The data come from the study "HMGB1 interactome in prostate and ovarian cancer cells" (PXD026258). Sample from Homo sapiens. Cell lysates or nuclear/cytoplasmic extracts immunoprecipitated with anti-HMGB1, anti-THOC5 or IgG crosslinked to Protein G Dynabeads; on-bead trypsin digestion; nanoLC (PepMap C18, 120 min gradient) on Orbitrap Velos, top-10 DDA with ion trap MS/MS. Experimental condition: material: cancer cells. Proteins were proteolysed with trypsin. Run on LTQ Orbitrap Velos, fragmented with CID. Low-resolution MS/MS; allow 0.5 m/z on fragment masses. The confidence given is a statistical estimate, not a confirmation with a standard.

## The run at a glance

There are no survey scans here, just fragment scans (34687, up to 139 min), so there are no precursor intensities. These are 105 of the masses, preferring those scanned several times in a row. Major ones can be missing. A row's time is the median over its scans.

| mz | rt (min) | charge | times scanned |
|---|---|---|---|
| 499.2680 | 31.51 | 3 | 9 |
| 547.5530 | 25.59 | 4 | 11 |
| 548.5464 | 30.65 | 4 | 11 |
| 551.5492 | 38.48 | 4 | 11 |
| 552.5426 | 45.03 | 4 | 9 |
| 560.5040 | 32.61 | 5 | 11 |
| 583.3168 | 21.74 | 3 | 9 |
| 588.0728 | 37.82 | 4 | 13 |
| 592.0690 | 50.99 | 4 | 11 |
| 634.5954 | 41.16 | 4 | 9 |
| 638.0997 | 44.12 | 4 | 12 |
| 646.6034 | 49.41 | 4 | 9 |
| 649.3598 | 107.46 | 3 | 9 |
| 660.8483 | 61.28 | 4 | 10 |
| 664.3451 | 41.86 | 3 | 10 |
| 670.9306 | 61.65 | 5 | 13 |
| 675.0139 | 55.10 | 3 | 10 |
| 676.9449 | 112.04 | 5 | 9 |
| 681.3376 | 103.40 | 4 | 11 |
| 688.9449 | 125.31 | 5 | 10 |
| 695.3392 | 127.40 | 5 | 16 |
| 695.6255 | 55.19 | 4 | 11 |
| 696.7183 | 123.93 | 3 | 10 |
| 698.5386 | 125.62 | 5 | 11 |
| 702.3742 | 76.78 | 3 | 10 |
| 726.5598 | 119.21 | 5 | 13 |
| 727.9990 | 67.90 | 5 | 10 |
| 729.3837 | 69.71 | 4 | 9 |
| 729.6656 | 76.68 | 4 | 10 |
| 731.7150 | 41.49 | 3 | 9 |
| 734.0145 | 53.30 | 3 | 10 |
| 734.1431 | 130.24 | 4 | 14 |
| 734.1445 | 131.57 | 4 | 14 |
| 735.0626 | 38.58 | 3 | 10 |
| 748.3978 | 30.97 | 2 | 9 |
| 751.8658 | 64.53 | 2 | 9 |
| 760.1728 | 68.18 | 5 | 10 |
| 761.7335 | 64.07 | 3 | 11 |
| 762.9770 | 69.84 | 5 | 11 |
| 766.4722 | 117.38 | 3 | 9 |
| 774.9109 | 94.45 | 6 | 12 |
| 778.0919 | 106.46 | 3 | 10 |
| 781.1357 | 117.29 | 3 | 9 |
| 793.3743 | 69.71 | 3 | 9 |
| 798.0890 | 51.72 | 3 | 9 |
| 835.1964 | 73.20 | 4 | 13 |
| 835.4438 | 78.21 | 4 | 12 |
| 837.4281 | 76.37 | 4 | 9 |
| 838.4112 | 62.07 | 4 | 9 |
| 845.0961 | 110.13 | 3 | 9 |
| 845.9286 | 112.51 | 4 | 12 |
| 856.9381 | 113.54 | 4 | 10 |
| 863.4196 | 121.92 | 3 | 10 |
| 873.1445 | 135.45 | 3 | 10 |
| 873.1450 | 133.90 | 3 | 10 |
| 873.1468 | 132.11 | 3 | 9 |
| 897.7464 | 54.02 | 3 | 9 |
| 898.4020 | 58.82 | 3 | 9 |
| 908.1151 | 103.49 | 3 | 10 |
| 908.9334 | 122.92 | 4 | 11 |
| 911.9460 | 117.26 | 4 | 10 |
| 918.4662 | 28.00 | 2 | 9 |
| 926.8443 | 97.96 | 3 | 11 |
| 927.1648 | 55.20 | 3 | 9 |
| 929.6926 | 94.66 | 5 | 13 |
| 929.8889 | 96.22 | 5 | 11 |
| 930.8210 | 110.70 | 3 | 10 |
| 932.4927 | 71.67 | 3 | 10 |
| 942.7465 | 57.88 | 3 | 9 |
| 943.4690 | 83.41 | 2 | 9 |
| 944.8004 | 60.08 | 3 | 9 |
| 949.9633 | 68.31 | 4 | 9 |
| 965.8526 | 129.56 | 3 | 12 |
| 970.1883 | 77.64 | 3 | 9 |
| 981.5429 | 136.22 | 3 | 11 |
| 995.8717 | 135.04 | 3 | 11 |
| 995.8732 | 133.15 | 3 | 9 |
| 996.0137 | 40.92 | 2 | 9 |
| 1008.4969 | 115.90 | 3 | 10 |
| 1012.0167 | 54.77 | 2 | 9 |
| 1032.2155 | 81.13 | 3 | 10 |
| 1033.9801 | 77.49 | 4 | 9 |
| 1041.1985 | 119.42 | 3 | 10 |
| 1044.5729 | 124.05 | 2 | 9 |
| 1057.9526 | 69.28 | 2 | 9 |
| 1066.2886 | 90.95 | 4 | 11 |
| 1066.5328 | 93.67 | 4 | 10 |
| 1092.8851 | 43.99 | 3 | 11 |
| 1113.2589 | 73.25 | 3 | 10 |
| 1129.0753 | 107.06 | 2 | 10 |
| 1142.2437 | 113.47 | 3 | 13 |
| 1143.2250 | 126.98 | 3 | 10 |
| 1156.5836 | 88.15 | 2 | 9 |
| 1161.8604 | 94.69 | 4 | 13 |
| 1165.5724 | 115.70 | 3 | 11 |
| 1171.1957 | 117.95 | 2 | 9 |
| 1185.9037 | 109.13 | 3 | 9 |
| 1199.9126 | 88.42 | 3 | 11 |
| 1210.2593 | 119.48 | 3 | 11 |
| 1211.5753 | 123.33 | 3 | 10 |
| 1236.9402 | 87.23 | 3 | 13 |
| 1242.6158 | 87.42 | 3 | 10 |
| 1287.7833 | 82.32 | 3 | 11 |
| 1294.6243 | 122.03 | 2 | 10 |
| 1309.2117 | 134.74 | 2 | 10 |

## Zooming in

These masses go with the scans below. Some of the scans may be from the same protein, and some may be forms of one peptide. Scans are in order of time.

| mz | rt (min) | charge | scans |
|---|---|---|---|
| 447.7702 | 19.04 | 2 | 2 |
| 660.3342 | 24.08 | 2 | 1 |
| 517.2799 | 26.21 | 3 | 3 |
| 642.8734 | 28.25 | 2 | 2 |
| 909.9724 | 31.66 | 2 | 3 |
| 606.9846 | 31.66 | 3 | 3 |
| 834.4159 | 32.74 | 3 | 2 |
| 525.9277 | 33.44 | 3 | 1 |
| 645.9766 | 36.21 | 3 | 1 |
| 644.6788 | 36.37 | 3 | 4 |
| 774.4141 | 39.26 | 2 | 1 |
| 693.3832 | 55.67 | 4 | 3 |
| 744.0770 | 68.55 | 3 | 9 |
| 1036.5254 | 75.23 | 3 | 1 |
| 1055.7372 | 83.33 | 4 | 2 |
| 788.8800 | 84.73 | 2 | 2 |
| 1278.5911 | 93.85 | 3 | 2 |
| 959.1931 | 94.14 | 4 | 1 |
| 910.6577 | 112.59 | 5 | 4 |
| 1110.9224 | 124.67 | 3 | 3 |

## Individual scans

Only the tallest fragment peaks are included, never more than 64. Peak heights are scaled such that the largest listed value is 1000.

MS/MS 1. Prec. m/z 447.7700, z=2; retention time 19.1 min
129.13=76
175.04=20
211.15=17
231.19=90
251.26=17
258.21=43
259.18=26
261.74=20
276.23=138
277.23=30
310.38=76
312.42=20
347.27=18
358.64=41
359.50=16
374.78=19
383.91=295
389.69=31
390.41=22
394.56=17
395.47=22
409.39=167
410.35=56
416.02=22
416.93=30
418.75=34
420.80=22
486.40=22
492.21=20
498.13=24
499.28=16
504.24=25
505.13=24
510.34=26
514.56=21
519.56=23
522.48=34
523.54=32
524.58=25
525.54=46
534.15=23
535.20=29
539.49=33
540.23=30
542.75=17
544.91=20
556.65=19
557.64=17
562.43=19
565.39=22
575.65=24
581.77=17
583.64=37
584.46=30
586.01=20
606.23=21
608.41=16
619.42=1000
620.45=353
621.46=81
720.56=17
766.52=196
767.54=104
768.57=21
First choice: KFPLPHR
Match confidence: 0.99
Annotated peaks:
y5 619.42
y5 isotope 620.45
y6++ 383.91
y6 766.52
y3 409.39
b2 276.23
y6 isotope 767.54
y3 isotope 410.35
b2-H2O 258.21
b5 583.64
y4 522.48
b4 486.40
b5-H2O 565.39
y2 312.42

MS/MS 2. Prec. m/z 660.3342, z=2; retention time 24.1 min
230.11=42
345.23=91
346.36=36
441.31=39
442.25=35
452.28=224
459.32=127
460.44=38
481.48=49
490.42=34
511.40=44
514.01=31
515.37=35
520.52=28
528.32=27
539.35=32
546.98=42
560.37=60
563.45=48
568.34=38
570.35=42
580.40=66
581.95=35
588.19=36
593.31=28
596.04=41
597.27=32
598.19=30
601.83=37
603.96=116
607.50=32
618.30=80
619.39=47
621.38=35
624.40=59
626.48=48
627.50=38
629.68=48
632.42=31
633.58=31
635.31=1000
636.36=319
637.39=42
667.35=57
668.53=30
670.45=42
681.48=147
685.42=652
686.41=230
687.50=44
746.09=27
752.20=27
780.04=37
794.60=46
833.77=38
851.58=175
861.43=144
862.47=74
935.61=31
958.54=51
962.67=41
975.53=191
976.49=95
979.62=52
First choice: RYSLDPENPTK
Match confidence: 0.99
Annotated peaks:
b5 635.31
y6 685.42
b5 isotope 636.36
y6 isotope 686.41
b8 975.53
b7 861.43
y4 459.32
b8 isotope 976.49
y3 345.23
b5-NH3 618.30
b7 isotope 862.47
y6-H2O 667.35
b8-NH3 958.54
y5-H2O 570.35
y4-H2O 441.31
y4 isotope 460.44
y6-H2O isotope 668.53

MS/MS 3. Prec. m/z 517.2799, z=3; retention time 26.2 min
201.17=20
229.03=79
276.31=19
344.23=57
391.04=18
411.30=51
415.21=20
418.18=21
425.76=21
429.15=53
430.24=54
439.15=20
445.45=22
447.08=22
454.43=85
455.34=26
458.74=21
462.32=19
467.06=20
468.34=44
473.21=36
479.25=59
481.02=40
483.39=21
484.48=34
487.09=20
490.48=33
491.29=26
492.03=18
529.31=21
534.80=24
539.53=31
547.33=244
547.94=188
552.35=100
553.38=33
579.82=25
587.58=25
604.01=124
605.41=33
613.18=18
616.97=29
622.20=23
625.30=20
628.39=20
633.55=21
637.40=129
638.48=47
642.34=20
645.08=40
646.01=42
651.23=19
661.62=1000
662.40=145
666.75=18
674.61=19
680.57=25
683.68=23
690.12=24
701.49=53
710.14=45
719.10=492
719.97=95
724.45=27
First choice: IDDIADGAVKPPPNK
Match confidence: 0.99
Annotated peaks:
y13++ 661.62
y14++ 719.10
y11++ 547.33
y12++ 604.01
y5 552.35
y9++ 454.43
b3 344.23
y5 isotope 553.38
y6 680.57
a2 201.17

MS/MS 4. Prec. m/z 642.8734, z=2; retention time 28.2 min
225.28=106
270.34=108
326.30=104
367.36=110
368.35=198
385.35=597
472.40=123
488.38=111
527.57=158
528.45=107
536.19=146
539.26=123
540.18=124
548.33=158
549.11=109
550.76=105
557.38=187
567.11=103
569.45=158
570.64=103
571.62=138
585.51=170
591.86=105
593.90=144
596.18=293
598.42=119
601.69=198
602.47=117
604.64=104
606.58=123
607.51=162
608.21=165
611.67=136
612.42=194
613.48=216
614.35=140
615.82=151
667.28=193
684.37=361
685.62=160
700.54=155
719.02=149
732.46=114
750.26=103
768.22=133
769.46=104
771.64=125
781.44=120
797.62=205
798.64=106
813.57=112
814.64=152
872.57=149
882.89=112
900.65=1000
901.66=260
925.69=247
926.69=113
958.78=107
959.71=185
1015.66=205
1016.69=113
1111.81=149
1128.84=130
First choice: RLDSIVIQQGR
Match confidence: 0.99
Annotated peaks:
y8 900.65
b3 385.35
b6 684.37
y8 isotope 901.66
b8 925.69
b7 797.62
y9 1015.66
b3-NH3 368.35
b5 585.51
y6 700.54
y10 1128.84
b4 472.40
y9 isotope 1016.69
b8 isotope 926.69
y7 813.57
y4 488.38
b3-H2O 367.36
b2 270.34
b7 isotope 798.64

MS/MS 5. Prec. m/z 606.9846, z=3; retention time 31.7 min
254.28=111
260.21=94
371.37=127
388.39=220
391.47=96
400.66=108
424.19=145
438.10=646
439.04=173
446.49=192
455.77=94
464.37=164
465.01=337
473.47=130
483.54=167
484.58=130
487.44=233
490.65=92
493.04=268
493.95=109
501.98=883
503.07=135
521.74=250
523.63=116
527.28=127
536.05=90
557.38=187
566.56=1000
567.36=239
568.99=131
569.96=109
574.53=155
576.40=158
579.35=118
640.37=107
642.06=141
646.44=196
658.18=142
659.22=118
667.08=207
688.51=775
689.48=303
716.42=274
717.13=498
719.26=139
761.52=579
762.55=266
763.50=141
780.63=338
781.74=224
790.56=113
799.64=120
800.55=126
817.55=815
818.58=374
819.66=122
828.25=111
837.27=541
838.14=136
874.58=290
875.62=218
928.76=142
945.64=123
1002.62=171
First choice: RPQTYDLQESNVQLK
Match confidence: 0.99
Annotated peaks:
b9++ 566.56
b8++ 501.98
y7 817.55
y6 688.51
b7++ 438.10
b6 761.52
b14++ 837.27
y7 isotope 818.58
b13++ 780.63
y6 isotope 689.48
b7 874.58
b12++ 716.42
b8-H2O++ 493.04
b6 isotope 762.55
y4 487.44
y3 388.39
b11++ 667.08
b5 646.44
b8 1002.62
y8++ 473.47
y3-NH3 371.37
y7-NH3 800.55
y8 945.64
b2 254.28
y2 260.21

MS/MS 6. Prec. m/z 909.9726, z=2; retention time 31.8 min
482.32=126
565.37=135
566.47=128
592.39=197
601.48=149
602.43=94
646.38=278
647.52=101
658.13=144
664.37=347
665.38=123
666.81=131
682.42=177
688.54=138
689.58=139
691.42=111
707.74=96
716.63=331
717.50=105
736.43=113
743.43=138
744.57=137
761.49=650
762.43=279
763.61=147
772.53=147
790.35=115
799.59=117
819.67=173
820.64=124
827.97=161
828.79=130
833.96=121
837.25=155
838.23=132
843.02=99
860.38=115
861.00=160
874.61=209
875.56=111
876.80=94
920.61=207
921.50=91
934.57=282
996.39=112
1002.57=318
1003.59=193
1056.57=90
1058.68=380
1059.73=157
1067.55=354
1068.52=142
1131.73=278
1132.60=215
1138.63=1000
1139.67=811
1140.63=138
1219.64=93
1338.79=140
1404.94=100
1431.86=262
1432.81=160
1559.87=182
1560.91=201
The same neutral mass as scan 5, at another charge and at about the same time. The peaks in common include that scan's b5, b6, b7, b8, b12++ and y6.
First choice: RPQTYDLQESNVQLK
Match confidence: 0.99
Annotated peaks:
b6 761.49
y9 1058.68
b12++ 716.63
b8 1002.57
b6 isotope 762.43
b5 646.38
b9 1131.73
b12 1431.86
b9 isotope 1132.60
b7 874.61
b13 isotope 1560.91
b8 isotope 1003.59
b13 1559.87
b12 isotope 1432.81
y9 isotope 1059.73
y5 601.48
y6 688.54
b6-H2O 743.43
y7-H2O 799.59
b7 isotope 875.56
b5 isotope 647.52

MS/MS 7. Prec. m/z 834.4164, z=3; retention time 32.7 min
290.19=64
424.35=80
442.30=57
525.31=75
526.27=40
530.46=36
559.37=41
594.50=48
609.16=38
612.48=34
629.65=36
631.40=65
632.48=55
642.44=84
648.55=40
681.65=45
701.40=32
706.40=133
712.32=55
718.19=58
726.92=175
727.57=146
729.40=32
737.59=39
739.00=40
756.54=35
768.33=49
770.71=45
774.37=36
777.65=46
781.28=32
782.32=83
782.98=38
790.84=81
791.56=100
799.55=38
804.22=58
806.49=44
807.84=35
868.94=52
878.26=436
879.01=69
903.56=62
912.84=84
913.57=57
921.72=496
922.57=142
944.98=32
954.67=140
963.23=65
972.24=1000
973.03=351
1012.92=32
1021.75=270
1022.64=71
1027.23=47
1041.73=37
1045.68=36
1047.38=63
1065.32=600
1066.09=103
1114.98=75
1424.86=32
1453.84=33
First choice: SSVVSVTSSSQPVTCNVAHPATNTK
Match confidence: 0.90
Annotated peaks:
y19++ 972.24
y21++ 1065.32
y18++ 921.72
y17++ 878.26
y20++ 1021.75
y14++ 726.92
b7-H2O or y19-H2O+++ 642.44
y18-H2O++ or y18-NH3++ 912.84
b16++ 782.32
y15++ 790.84
y6 631.40
b5-H2O 442.30
y7 768.33
b6 559.37
b8-H2O 729.40

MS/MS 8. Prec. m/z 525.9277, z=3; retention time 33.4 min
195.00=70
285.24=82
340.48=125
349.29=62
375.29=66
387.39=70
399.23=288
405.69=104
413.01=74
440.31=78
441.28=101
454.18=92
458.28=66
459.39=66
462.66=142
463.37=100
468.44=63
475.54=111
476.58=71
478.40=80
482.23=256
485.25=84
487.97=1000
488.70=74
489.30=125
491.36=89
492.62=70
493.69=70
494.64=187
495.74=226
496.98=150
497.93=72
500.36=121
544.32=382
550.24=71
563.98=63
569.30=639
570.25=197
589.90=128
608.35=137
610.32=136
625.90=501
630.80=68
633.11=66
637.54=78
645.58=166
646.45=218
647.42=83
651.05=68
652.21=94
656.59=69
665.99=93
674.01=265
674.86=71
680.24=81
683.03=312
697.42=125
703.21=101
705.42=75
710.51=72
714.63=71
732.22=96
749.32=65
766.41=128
First choice: NPNYYNLQGISHR
Match confidence: 0.99
Annotated peaks:
y12+++ 487.97
y5 569.30
y10++ 625.90
y9++ 544.32
y11++ 683.03
y3 399.23
y5 isotope 570.25
y8++ 462.66
b6 766.41
y6 697.42
b4 489.30
y7++ 405.69
b5 652.21
y5++ 285.24
b7++ 440.31
y6++ 349.29

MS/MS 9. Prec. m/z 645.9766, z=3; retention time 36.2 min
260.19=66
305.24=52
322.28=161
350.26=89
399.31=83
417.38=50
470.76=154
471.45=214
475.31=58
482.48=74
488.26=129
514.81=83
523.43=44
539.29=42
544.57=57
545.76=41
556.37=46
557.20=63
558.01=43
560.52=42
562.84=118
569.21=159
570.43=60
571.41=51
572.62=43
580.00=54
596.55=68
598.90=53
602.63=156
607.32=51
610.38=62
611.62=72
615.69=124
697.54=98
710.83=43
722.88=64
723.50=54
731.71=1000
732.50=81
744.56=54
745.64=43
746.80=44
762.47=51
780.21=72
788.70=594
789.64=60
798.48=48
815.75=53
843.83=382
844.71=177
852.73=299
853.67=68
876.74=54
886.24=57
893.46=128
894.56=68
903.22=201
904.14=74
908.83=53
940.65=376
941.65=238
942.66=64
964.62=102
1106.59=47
Compared with scan 8, this peptide measures about 360.15 Da heavier. The peaks in common include that scan's y3, y5, y6 and y12+++.
First choice: MTQNPNYYNLQGISHR
Match confidence: 0.99
Annotated peaks:
y12++ 731.71
y13++ 788.70
y14-H2O++ or y14-NH3++ 843.83
y14++ 852.73
y15++ 903.22
y5 569.21
y15+++ 602.63
y12+++ 488.26
y6 697.54
y3 399.31
b4 475.31

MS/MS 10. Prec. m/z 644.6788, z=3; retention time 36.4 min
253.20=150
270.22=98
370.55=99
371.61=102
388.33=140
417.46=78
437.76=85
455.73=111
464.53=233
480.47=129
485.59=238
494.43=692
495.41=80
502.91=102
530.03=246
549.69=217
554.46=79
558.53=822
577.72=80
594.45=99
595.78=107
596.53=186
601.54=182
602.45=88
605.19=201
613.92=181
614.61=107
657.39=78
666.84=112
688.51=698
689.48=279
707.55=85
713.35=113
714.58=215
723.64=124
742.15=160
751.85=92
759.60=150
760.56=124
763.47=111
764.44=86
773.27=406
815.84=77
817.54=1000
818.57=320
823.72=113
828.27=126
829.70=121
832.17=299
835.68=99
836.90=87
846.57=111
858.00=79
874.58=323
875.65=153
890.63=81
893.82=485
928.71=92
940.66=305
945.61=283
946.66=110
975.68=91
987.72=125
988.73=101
Against scan 5, this peptide measures about 113.08 Da heavier. Recurring here: scan 5's y3, y6, y7 and y8. Shifted by that mass, divided by the ion's charge: scan 5's b5 to 759.60 (b6 here), b6 to 874.58 (b7 here), b7 to 987.72 (b8 here), b7++ to 494.43 (b8++ here), b8++ to 558.53 (b9++ here).
First choice: LRPQTYDLQESNVQLK
Match confidence: 0.99
Annotated peaks:
y7 817.54
b9++ 558.53
y6 688.51
b8++ 494.43
b15++ 893.82
b13++ 773.27
b7 874.58
y7 isotope 818.57
y14++ 832.17
y8 945.61
y6 isotope 689.48
y9++ 530.03
b12-H2O++ 714.58
b5 596.53
y5 601.54
b7 isotope 875.65
b6 759.60
y3 388.33
b8 987.72
b12++ 723.64
a7 846.57
y8 isotope 946.66
b8 isotope 988.73
b2 270.22
y5 isotope 602.45
b11-H2O++ 657.39

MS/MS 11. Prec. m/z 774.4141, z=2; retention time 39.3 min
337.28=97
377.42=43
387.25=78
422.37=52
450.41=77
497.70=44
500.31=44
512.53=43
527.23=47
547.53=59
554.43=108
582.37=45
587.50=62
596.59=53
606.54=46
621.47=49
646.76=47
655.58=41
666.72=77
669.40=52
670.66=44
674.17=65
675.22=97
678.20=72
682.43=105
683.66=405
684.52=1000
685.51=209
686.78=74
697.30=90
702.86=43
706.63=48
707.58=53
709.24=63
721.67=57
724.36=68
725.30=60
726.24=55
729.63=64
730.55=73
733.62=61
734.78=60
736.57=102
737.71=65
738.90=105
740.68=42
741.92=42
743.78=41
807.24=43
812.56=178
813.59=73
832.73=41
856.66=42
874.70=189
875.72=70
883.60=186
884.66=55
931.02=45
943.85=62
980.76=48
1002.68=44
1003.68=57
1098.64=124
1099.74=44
First choice: [Gln->pyro-Glu]-QAPGLSQAKPSLPDR
Match confidence: 0.99
Annotated peaks:
y6 684.52
y13++ 683.66
y6 isotope 685.51
y8 883.60
y7 812.56
y10 1098.64
b8 736.57
b4 337.28
y3 387.25
b5 450.41
y7 isotope 813.59
y5 587.50
y8 isotope 884.66
a5 422.37
y4 500.31
y10 isotope 1099.74

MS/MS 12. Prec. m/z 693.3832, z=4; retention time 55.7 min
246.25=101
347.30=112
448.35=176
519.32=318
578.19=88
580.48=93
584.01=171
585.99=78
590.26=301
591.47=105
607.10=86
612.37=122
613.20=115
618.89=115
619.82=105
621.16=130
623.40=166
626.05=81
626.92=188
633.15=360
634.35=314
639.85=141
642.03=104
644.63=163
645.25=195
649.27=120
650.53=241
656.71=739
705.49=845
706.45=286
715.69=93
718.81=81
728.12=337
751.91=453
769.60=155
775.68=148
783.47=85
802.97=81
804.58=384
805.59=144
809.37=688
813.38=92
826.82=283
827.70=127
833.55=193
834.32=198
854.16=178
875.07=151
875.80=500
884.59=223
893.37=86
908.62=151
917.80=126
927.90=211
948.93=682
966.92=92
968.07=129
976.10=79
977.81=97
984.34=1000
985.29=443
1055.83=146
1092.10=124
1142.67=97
First choice: unidentified

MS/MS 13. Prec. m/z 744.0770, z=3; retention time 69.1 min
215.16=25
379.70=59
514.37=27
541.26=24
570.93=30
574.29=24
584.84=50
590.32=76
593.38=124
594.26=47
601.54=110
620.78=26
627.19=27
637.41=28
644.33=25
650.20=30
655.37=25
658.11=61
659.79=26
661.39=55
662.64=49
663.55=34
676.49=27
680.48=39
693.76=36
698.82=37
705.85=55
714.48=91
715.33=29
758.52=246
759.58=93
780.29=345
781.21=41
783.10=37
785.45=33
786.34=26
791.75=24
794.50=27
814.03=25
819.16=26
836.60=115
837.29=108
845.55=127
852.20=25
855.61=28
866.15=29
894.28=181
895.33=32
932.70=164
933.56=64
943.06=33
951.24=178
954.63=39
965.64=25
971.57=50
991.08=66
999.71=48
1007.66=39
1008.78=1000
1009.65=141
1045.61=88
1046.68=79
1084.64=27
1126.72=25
First choice: TLKTESPNASRGSSLPRTLSK
Match confidence: 0.90
Annotated peaks:
y19++ 1008.78
y17++ 894.28
b11++ 593.38
y11++ 601.54
y10 1045.61
y9-NH3 971.57
y13++ 680.48
b16++ 814.03
b2 215.16

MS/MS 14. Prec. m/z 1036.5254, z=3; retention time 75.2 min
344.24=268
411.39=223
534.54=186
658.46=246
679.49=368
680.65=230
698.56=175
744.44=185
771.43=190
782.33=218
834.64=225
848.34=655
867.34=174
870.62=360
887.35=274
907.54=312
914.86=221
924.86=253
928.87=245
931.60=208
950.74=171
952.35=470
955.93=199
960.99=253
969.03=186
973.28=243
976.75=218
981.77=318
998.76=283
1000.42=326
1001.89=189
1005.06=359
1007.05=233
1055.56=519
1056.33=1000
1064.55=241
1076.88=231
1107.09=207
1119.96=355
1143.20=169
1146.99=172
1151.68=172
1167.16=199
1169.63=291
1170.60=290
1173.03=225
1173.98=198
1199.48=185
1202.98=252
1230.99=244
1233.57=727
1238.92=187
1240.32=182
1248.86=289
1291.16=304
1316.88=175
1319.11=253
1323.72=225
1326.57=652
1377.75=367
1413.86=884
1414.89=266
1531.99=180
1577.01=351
Compared with scan 3, this peptide measures about 1557.74 Da heavier. Recurring here: scan 3's b3. Shifted by that mass, divided by the ion's charge: that scan's y9++ to 1233.57 (y22++ here), y11++ to 1326.57 (y24++ here).
First choice: IDDIADGAVKPPPNKYPIFFFGTHETAF
Match confidence: 0.90
Annotated peaks:
y12 1413.86
y22++ 1233.57
b16++ 848.34
y24++ 1326.57
y18++ 1055.56
b9 870.62
y19++ 1119.96
y13 1577.01
b10 998.76
b3 344.24
y12 isotope 1414.89
y17++ 1007.05
b8 771.43
y7-H2O 744.44
b15 1531.99
y11 1316.88

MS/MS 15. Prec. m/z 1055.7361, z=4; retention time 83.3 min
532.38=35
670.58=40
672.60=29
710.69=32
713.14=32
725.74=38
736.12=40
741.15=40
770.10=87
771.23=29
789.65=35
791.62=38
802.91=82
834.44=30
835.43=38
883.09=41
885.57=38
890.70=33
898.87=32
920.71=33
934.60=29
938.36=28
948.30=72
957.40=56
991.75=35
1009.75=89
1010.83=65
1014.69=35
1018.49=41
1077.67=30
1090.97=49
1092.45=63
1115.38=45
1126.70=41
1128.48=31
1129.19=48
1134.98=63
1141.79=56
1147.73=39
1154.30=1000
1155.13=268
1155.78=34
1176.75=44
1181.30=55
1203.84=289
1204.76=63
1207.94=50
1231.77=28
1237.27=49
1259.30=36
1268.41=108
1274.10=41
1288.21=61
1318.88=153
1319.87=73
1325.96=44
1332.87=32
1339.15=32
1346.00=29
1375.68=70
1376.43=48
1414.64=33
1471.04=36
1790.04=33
First choice: EEKDGELNVLDDILTEVPEQDDELYNPESEQDKN[Deamidated]EK
Match confidence: 0.30
Next best: EEKDGELNVLDDILTEVPEQDDELYN[Deamidated]PESEQDKNEK (prob. 0.15); EEKDGELNVLDDILTEVPEQ[Deamidated]DDELYNPESEQDKNEK (prob. 0.10); EEKDGELNVLDDILTEVPEQDDELYNPESEQ[Deamidated]DKNEK (prob. 0.10)
Annotated peaks for the leading candidate:
y19++ 1154.30
y20++ 1203.84
y22++ or y11 1318.88
y21++ 1268.41
y19+++ 770.10
y20+++ 802.91
y23++ 1375.68

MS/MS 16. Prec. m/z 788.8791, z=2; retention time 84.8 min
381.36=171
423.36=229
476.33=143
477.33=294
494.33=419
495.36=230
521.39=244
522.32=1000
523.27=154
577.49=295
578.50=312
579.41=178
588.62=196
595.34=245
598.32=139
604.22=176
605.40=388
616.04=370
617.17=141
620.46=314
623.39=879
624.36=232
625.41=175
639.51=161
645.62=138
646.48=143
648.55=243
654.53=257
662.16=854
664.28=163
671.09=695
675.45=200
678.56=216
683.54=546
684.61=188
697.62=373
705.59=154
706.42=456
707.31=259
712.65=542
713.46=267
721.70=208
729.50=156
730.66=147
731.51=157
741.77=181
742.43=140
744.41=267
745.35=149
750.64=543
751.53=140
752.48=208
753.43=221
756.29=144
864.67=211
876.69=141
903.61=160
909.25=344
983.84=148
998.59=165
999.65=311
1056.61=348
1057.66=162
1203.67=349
First choice: YPIFFFGTHETAF
Match confidence: 0.99
Annotated peaks:
b11++ 671.09
b12++ 706.42
y10 1203.67
y9 1056.61
y8 909.25
b10++ 620.46
y7-H2O 744.41
b4 521.39
y5 604.22
y9 isotope 1057.66
y6 705.59
y7-H2O isotope 745.35

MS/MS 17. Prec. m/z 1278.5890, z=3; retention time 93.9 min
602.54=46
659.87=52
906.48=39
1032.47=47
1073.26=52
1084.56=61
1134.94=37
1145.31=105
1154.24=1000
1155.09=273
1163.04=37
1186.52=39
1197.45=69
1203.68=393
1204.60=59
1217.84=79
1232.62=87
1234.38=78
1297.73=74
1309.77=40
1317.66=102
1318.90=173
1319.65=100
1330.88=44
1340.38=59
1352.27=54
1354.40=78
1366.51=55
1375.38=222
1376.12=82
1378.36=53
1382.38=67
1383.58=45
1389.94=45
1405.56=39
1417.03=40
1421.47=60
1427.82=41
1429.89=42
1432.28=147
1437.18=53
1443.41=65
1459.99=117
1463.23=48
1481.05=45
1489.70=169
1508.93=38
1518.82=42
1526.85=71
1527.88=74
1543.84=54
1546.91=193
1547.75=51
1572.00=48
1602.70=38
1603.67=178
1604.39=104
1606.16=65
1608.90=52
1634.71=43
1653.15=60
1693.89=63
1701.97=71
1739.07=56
First choice: DGELNVLDDILTEVPEQ[Deamidated]DDELYNPESEQDKNEK
Match confidence: 0.25
Next best: DGELNVLDDILTEVPEQDDELYNPESEQDKN[Deamidated]EK (prob. 0.20); DGELNVLDDILTEVPEQDDELYN[Deamidated]PESEQDKNEK (prob. 0.10); DGELNVLDDILTEVPEQDDELYNPESEQDKNEK via the M+1 peak (prob. 0.10)
Annotated peaks for the leading candidate:
y19++ 1154.24
y10 1203.68
y23++ 1375.38
y27++ 1603.67
y22++ 1318.90
y25++ 1489.70
y24++ 1432.28
y11 1317.66
b14 isotope 1527.88
b14 1526.85
b10 1084.56
y10 isotope 1204.60
b13 1427.82

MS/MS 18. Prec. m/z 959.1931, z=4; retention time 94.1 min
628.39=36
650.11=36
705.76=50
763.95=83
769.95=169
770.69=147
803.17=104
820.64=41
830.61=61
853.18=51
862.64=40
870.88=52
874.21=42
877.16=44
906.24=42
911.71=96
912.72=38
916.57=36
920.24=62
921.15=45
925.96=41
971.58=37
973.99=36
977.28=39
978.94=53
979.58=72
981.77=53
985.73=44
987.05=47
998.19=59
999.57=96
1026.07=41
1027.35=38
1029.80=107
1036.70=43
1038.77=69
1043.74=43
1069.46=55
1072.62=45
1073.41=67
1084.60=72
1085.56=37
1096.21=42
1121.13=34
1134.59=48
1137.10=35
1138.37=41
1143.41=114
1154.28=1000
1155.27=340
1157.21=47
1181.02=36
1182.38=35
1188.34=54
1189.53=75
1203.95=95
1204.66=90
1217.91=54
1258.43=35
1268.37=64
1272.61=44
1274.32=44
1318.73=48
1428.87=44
First choice: DGELNVLDDILTEVPEQDDELYNPESEQDKNEK via the M+1 peak
Match confidence: 0.65
Next best: DGELNVLDDILTEVPEQDDELYNPESEQDKN[Deamidated]EK (prob. 0.15); DGELNVLDDILTEVPEQDDELYNPESEQ[Deamidated]DKNEK (prob. 0.05)
Annotated peaks for the leading candidate:
y19++ 1154.28
y19+++ 769.95
y20++ 1203.95
b14++ or y19-H2O+++ 763.95
b10 1084.60
y22++ 1318.73
b9 971.58
b10 isotope 1085.56
b6 628.39

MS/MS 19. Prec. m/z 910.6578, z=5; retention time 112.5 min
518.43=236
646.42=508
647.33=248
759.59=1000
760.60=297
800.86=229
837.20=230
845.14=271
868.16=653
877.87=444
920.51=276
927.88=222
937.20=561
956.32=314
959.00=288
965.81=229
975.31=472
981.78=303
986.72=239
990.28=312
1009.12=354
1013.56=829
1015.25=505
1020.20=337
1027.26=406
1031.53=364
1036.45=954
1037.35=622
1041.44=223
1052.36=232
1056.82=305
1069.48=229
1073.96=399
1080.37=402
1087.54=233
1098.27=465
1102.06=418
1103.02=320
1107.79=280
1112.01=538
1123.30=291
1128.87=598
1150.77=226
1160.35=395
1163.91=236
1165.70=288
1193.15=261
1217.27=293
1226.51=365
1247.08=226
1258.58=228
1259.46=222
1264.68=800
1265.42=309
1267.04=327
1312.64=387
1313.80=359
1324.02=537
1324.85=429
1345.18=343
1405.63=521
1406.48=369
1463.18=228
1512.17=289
First choice: LTIVDAVGFGDQINKDESYRPIVDYIDAQFENYLQEELK via the M+1 peak
Match confidence: 0.80
Annotated peaks:
y6 759.59
y8 1036.45
y8 isotope 1037.35
b30+++ 1128.87
b20++ or y27+++ 1112.01
y21++ or b24++ 1324.02
b25++ 1405.63
y5 646.42
b21++ 1160.35
y10 1312.64
y10 isotope 1313.80
y6 isotope 760.60
y9 1165.70
y5 isotope 647.33
y4 518.43

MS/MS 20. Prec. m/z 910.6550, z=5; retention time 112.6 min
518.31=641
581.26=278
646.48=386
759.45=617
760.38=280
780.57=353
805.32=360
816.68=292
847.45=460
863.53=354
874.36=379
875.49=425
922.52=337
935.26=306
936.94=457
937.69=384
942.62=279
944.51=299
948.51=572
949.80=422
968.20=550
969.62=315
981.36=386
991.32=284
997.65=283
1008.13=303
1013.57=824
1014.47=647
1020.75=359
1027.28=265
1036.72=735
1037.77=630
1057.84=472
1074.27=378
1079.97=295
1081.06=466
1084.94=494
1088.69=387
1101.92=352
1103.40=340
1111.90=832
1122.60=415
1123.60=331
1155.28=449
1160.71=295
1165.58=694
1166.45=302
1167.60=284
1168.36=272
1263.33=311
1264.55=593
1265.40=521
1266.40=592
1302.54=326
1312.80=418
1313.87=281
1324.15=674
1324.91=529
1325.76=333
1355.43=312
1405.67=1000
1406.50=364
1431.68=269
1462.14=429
First choice: LTIVDAVGFGDQIN[Deamidated]KDESYRPIVDYIDAQFENYLQEELK
Match confidence: 0.35
Next best: LTIVDAVGFGDQ[Deamidated]INKDESYRPIVDYIDAQFENYLQEELK (prob. 0.20); LTIVDAVGFGDQINKDESYR[Deamidated]PIVDYIDAQFENYLQEELK (prob. 0.15); LTIVDAVGFGDQINKDESYRPIVDYIDAQFENYLQEELK via the M+1 peak (prob. 0.10)
Annotated peaks for the leading candidate:
b25++ 1405.67
b20++ or y27+++ 1111.90
y8 1036.72
y9 1165.58
b24++ or y21++ 1324.15
y4 518.31
y6 759.45
b26++ 1462.14
y10 1312.80
b11 1088.69
y5 646.48
y7 922.52
y9 isotope 1166.45
b21++ 1160.71
b29+++ 1079.97
y10 isotope 1313.87
y6 isotope 760.38
y23++ 1431.68

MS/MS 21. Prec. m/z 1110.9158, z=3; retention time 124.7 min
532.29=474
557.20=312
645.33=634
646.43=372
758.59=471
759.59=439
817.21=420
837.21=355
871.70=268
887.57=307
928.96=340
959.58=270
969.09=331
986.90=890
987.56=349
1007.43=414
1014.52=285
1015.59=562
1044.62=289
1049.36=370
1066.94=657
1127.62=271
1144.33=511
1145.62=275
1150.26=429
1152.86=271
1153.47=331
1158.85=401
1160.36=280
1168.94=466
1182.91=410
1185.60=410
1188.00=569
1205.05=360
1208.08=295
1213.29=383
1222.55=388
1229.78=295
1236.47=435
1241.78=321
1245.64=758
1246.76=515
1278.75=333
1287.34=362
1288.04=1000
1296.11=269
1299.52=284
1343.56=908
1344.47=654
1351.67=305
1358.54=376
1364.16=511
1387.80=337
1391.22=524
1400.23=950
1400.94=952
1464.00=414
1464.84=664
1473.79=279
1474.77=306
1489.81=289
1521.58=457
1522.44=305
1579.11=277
First choice: APGFALPELEHN[Deamidated]LQLLIDLTEQEIIQNDR
Match confidence: 0.55
Next best: APGFALPELEHNLQ[Deamidated]LLIDLTEQEIIQNDR (prob. 0.20)
Annotated peaks for the leading candidate:
b25++ 1400.23
y25+++ or b18++ 986.90
y10 1245.64
y5 645.33
y8 1015.59
y10 isotope 1246.76
y4 532.29
y6 758.59
b27++ 1521.58
b21++ 1158.85
b22++ 1222.55
b23++ 1287.34
y23++ 1387.80
y7 887.57
y12 isotope 1474.77
y12 1473.79
b28++ 1579.11
y9-NH3 1127.62

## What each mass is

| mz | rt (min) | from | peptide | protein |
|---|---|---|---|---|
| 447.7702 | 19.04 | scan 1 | KFPLPHR | RPL18A |
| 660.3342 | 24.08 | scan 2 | RYSLDPENPTK | RPL17 |
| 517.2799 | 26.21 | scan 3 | IDDIADGAVKPPPNK | HDGFL2 |
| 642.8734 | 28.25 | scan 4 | RLDSIVIQQGR | SMARCA5 (or a close relative) |
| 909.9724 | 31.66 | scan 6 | RPQTYDLQESNVQLK | SEPTIN8 |
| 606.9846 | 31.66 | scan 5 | RPQTYDLQESNVQLK | SEPTIN8 |
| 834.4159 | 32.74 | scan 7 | SSVVSVTSSSQPVTCNVAHPATNTK | - |
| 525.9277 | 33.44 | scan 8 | NPNYYNLQGISHR | SNRNP200 |
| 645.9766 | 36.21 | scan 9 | MTQNPNYYNLQGISHR | SNRNP200 |
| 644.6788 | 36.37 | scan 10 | LRPQTYDLQESNVQLK | SEPTIN8 |
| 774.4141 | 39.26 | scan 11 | [Gln->pyro-Glu]-QAPGLSQAKPSLPDR | SUGP2 |
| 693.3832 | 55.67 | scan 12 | unknown | - |
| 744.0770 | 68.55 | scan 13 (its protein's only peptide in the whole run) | TLKTESPNASRGSSLPRTLSK | BLTP1 (rests on one peptide) |
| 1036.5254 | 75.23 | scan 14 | IDDIADGAVKPPPNKYPIFFFGTHETAF | HDGFL2 |
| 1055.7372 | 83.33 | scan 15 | EEKDGELNVLDDILTEVPEQDDELYNPESEQDKN[Deamidated]EK (only a guess) | YTHDC1, if the peptide is right |
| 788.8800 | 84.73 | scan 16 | YPIFFFGTHETAF | HDGFL2 (or a close relative) |
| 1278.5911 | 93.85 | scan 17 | DGELNVLDDILTEVPEQ[Deamidated]DDELYNPESEQDKNEK (only a guess) | YTHDC1, if the peptide is right |
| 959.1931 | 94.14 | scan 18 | DGELNVLDDILTEVPEQDDELYNPESEQDKNEK via the M+1 peak (modification uncertain) | YTHDC1 |
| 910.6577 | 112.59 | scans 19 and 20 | LTIVDAVGFGDQINKDESYRPIVDYIDAQFENYLQEELK via the M+1 peak (uncertain) | SEPTIN8, if the peptide is right |
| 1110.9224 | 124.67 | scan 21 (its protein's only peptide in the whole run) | APGFALPELEHN[Deamidated]LQLLIDLTEQEIIQNDR (uncertain) | TFIP11, if the peptide is right (rests on one peptide) |

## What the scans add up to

- Scans 3, 14 and 16: 3 peptides of Hepatoma-derived growth factor-related protein 2 (HDGFL2, Q7Z4V5). These scans cover residues 25-52 of its 671 residues. 1 of the peptides could also come from a close relative.
- Scans 5, 6 and 10: 2 peptides of Septin-8 (SEPTIN8, Q92599). These scans cover residues 83-98 of its 483 residues. Scans 19 and 20 may belong here too.
- Scans 8 and 9: 2 peptides of U5 small nuclear ribonucleoprotein 200 kDa helicase (SNRNP200, O75643). These scans cover residues 1764-1779 of its 2136 residues.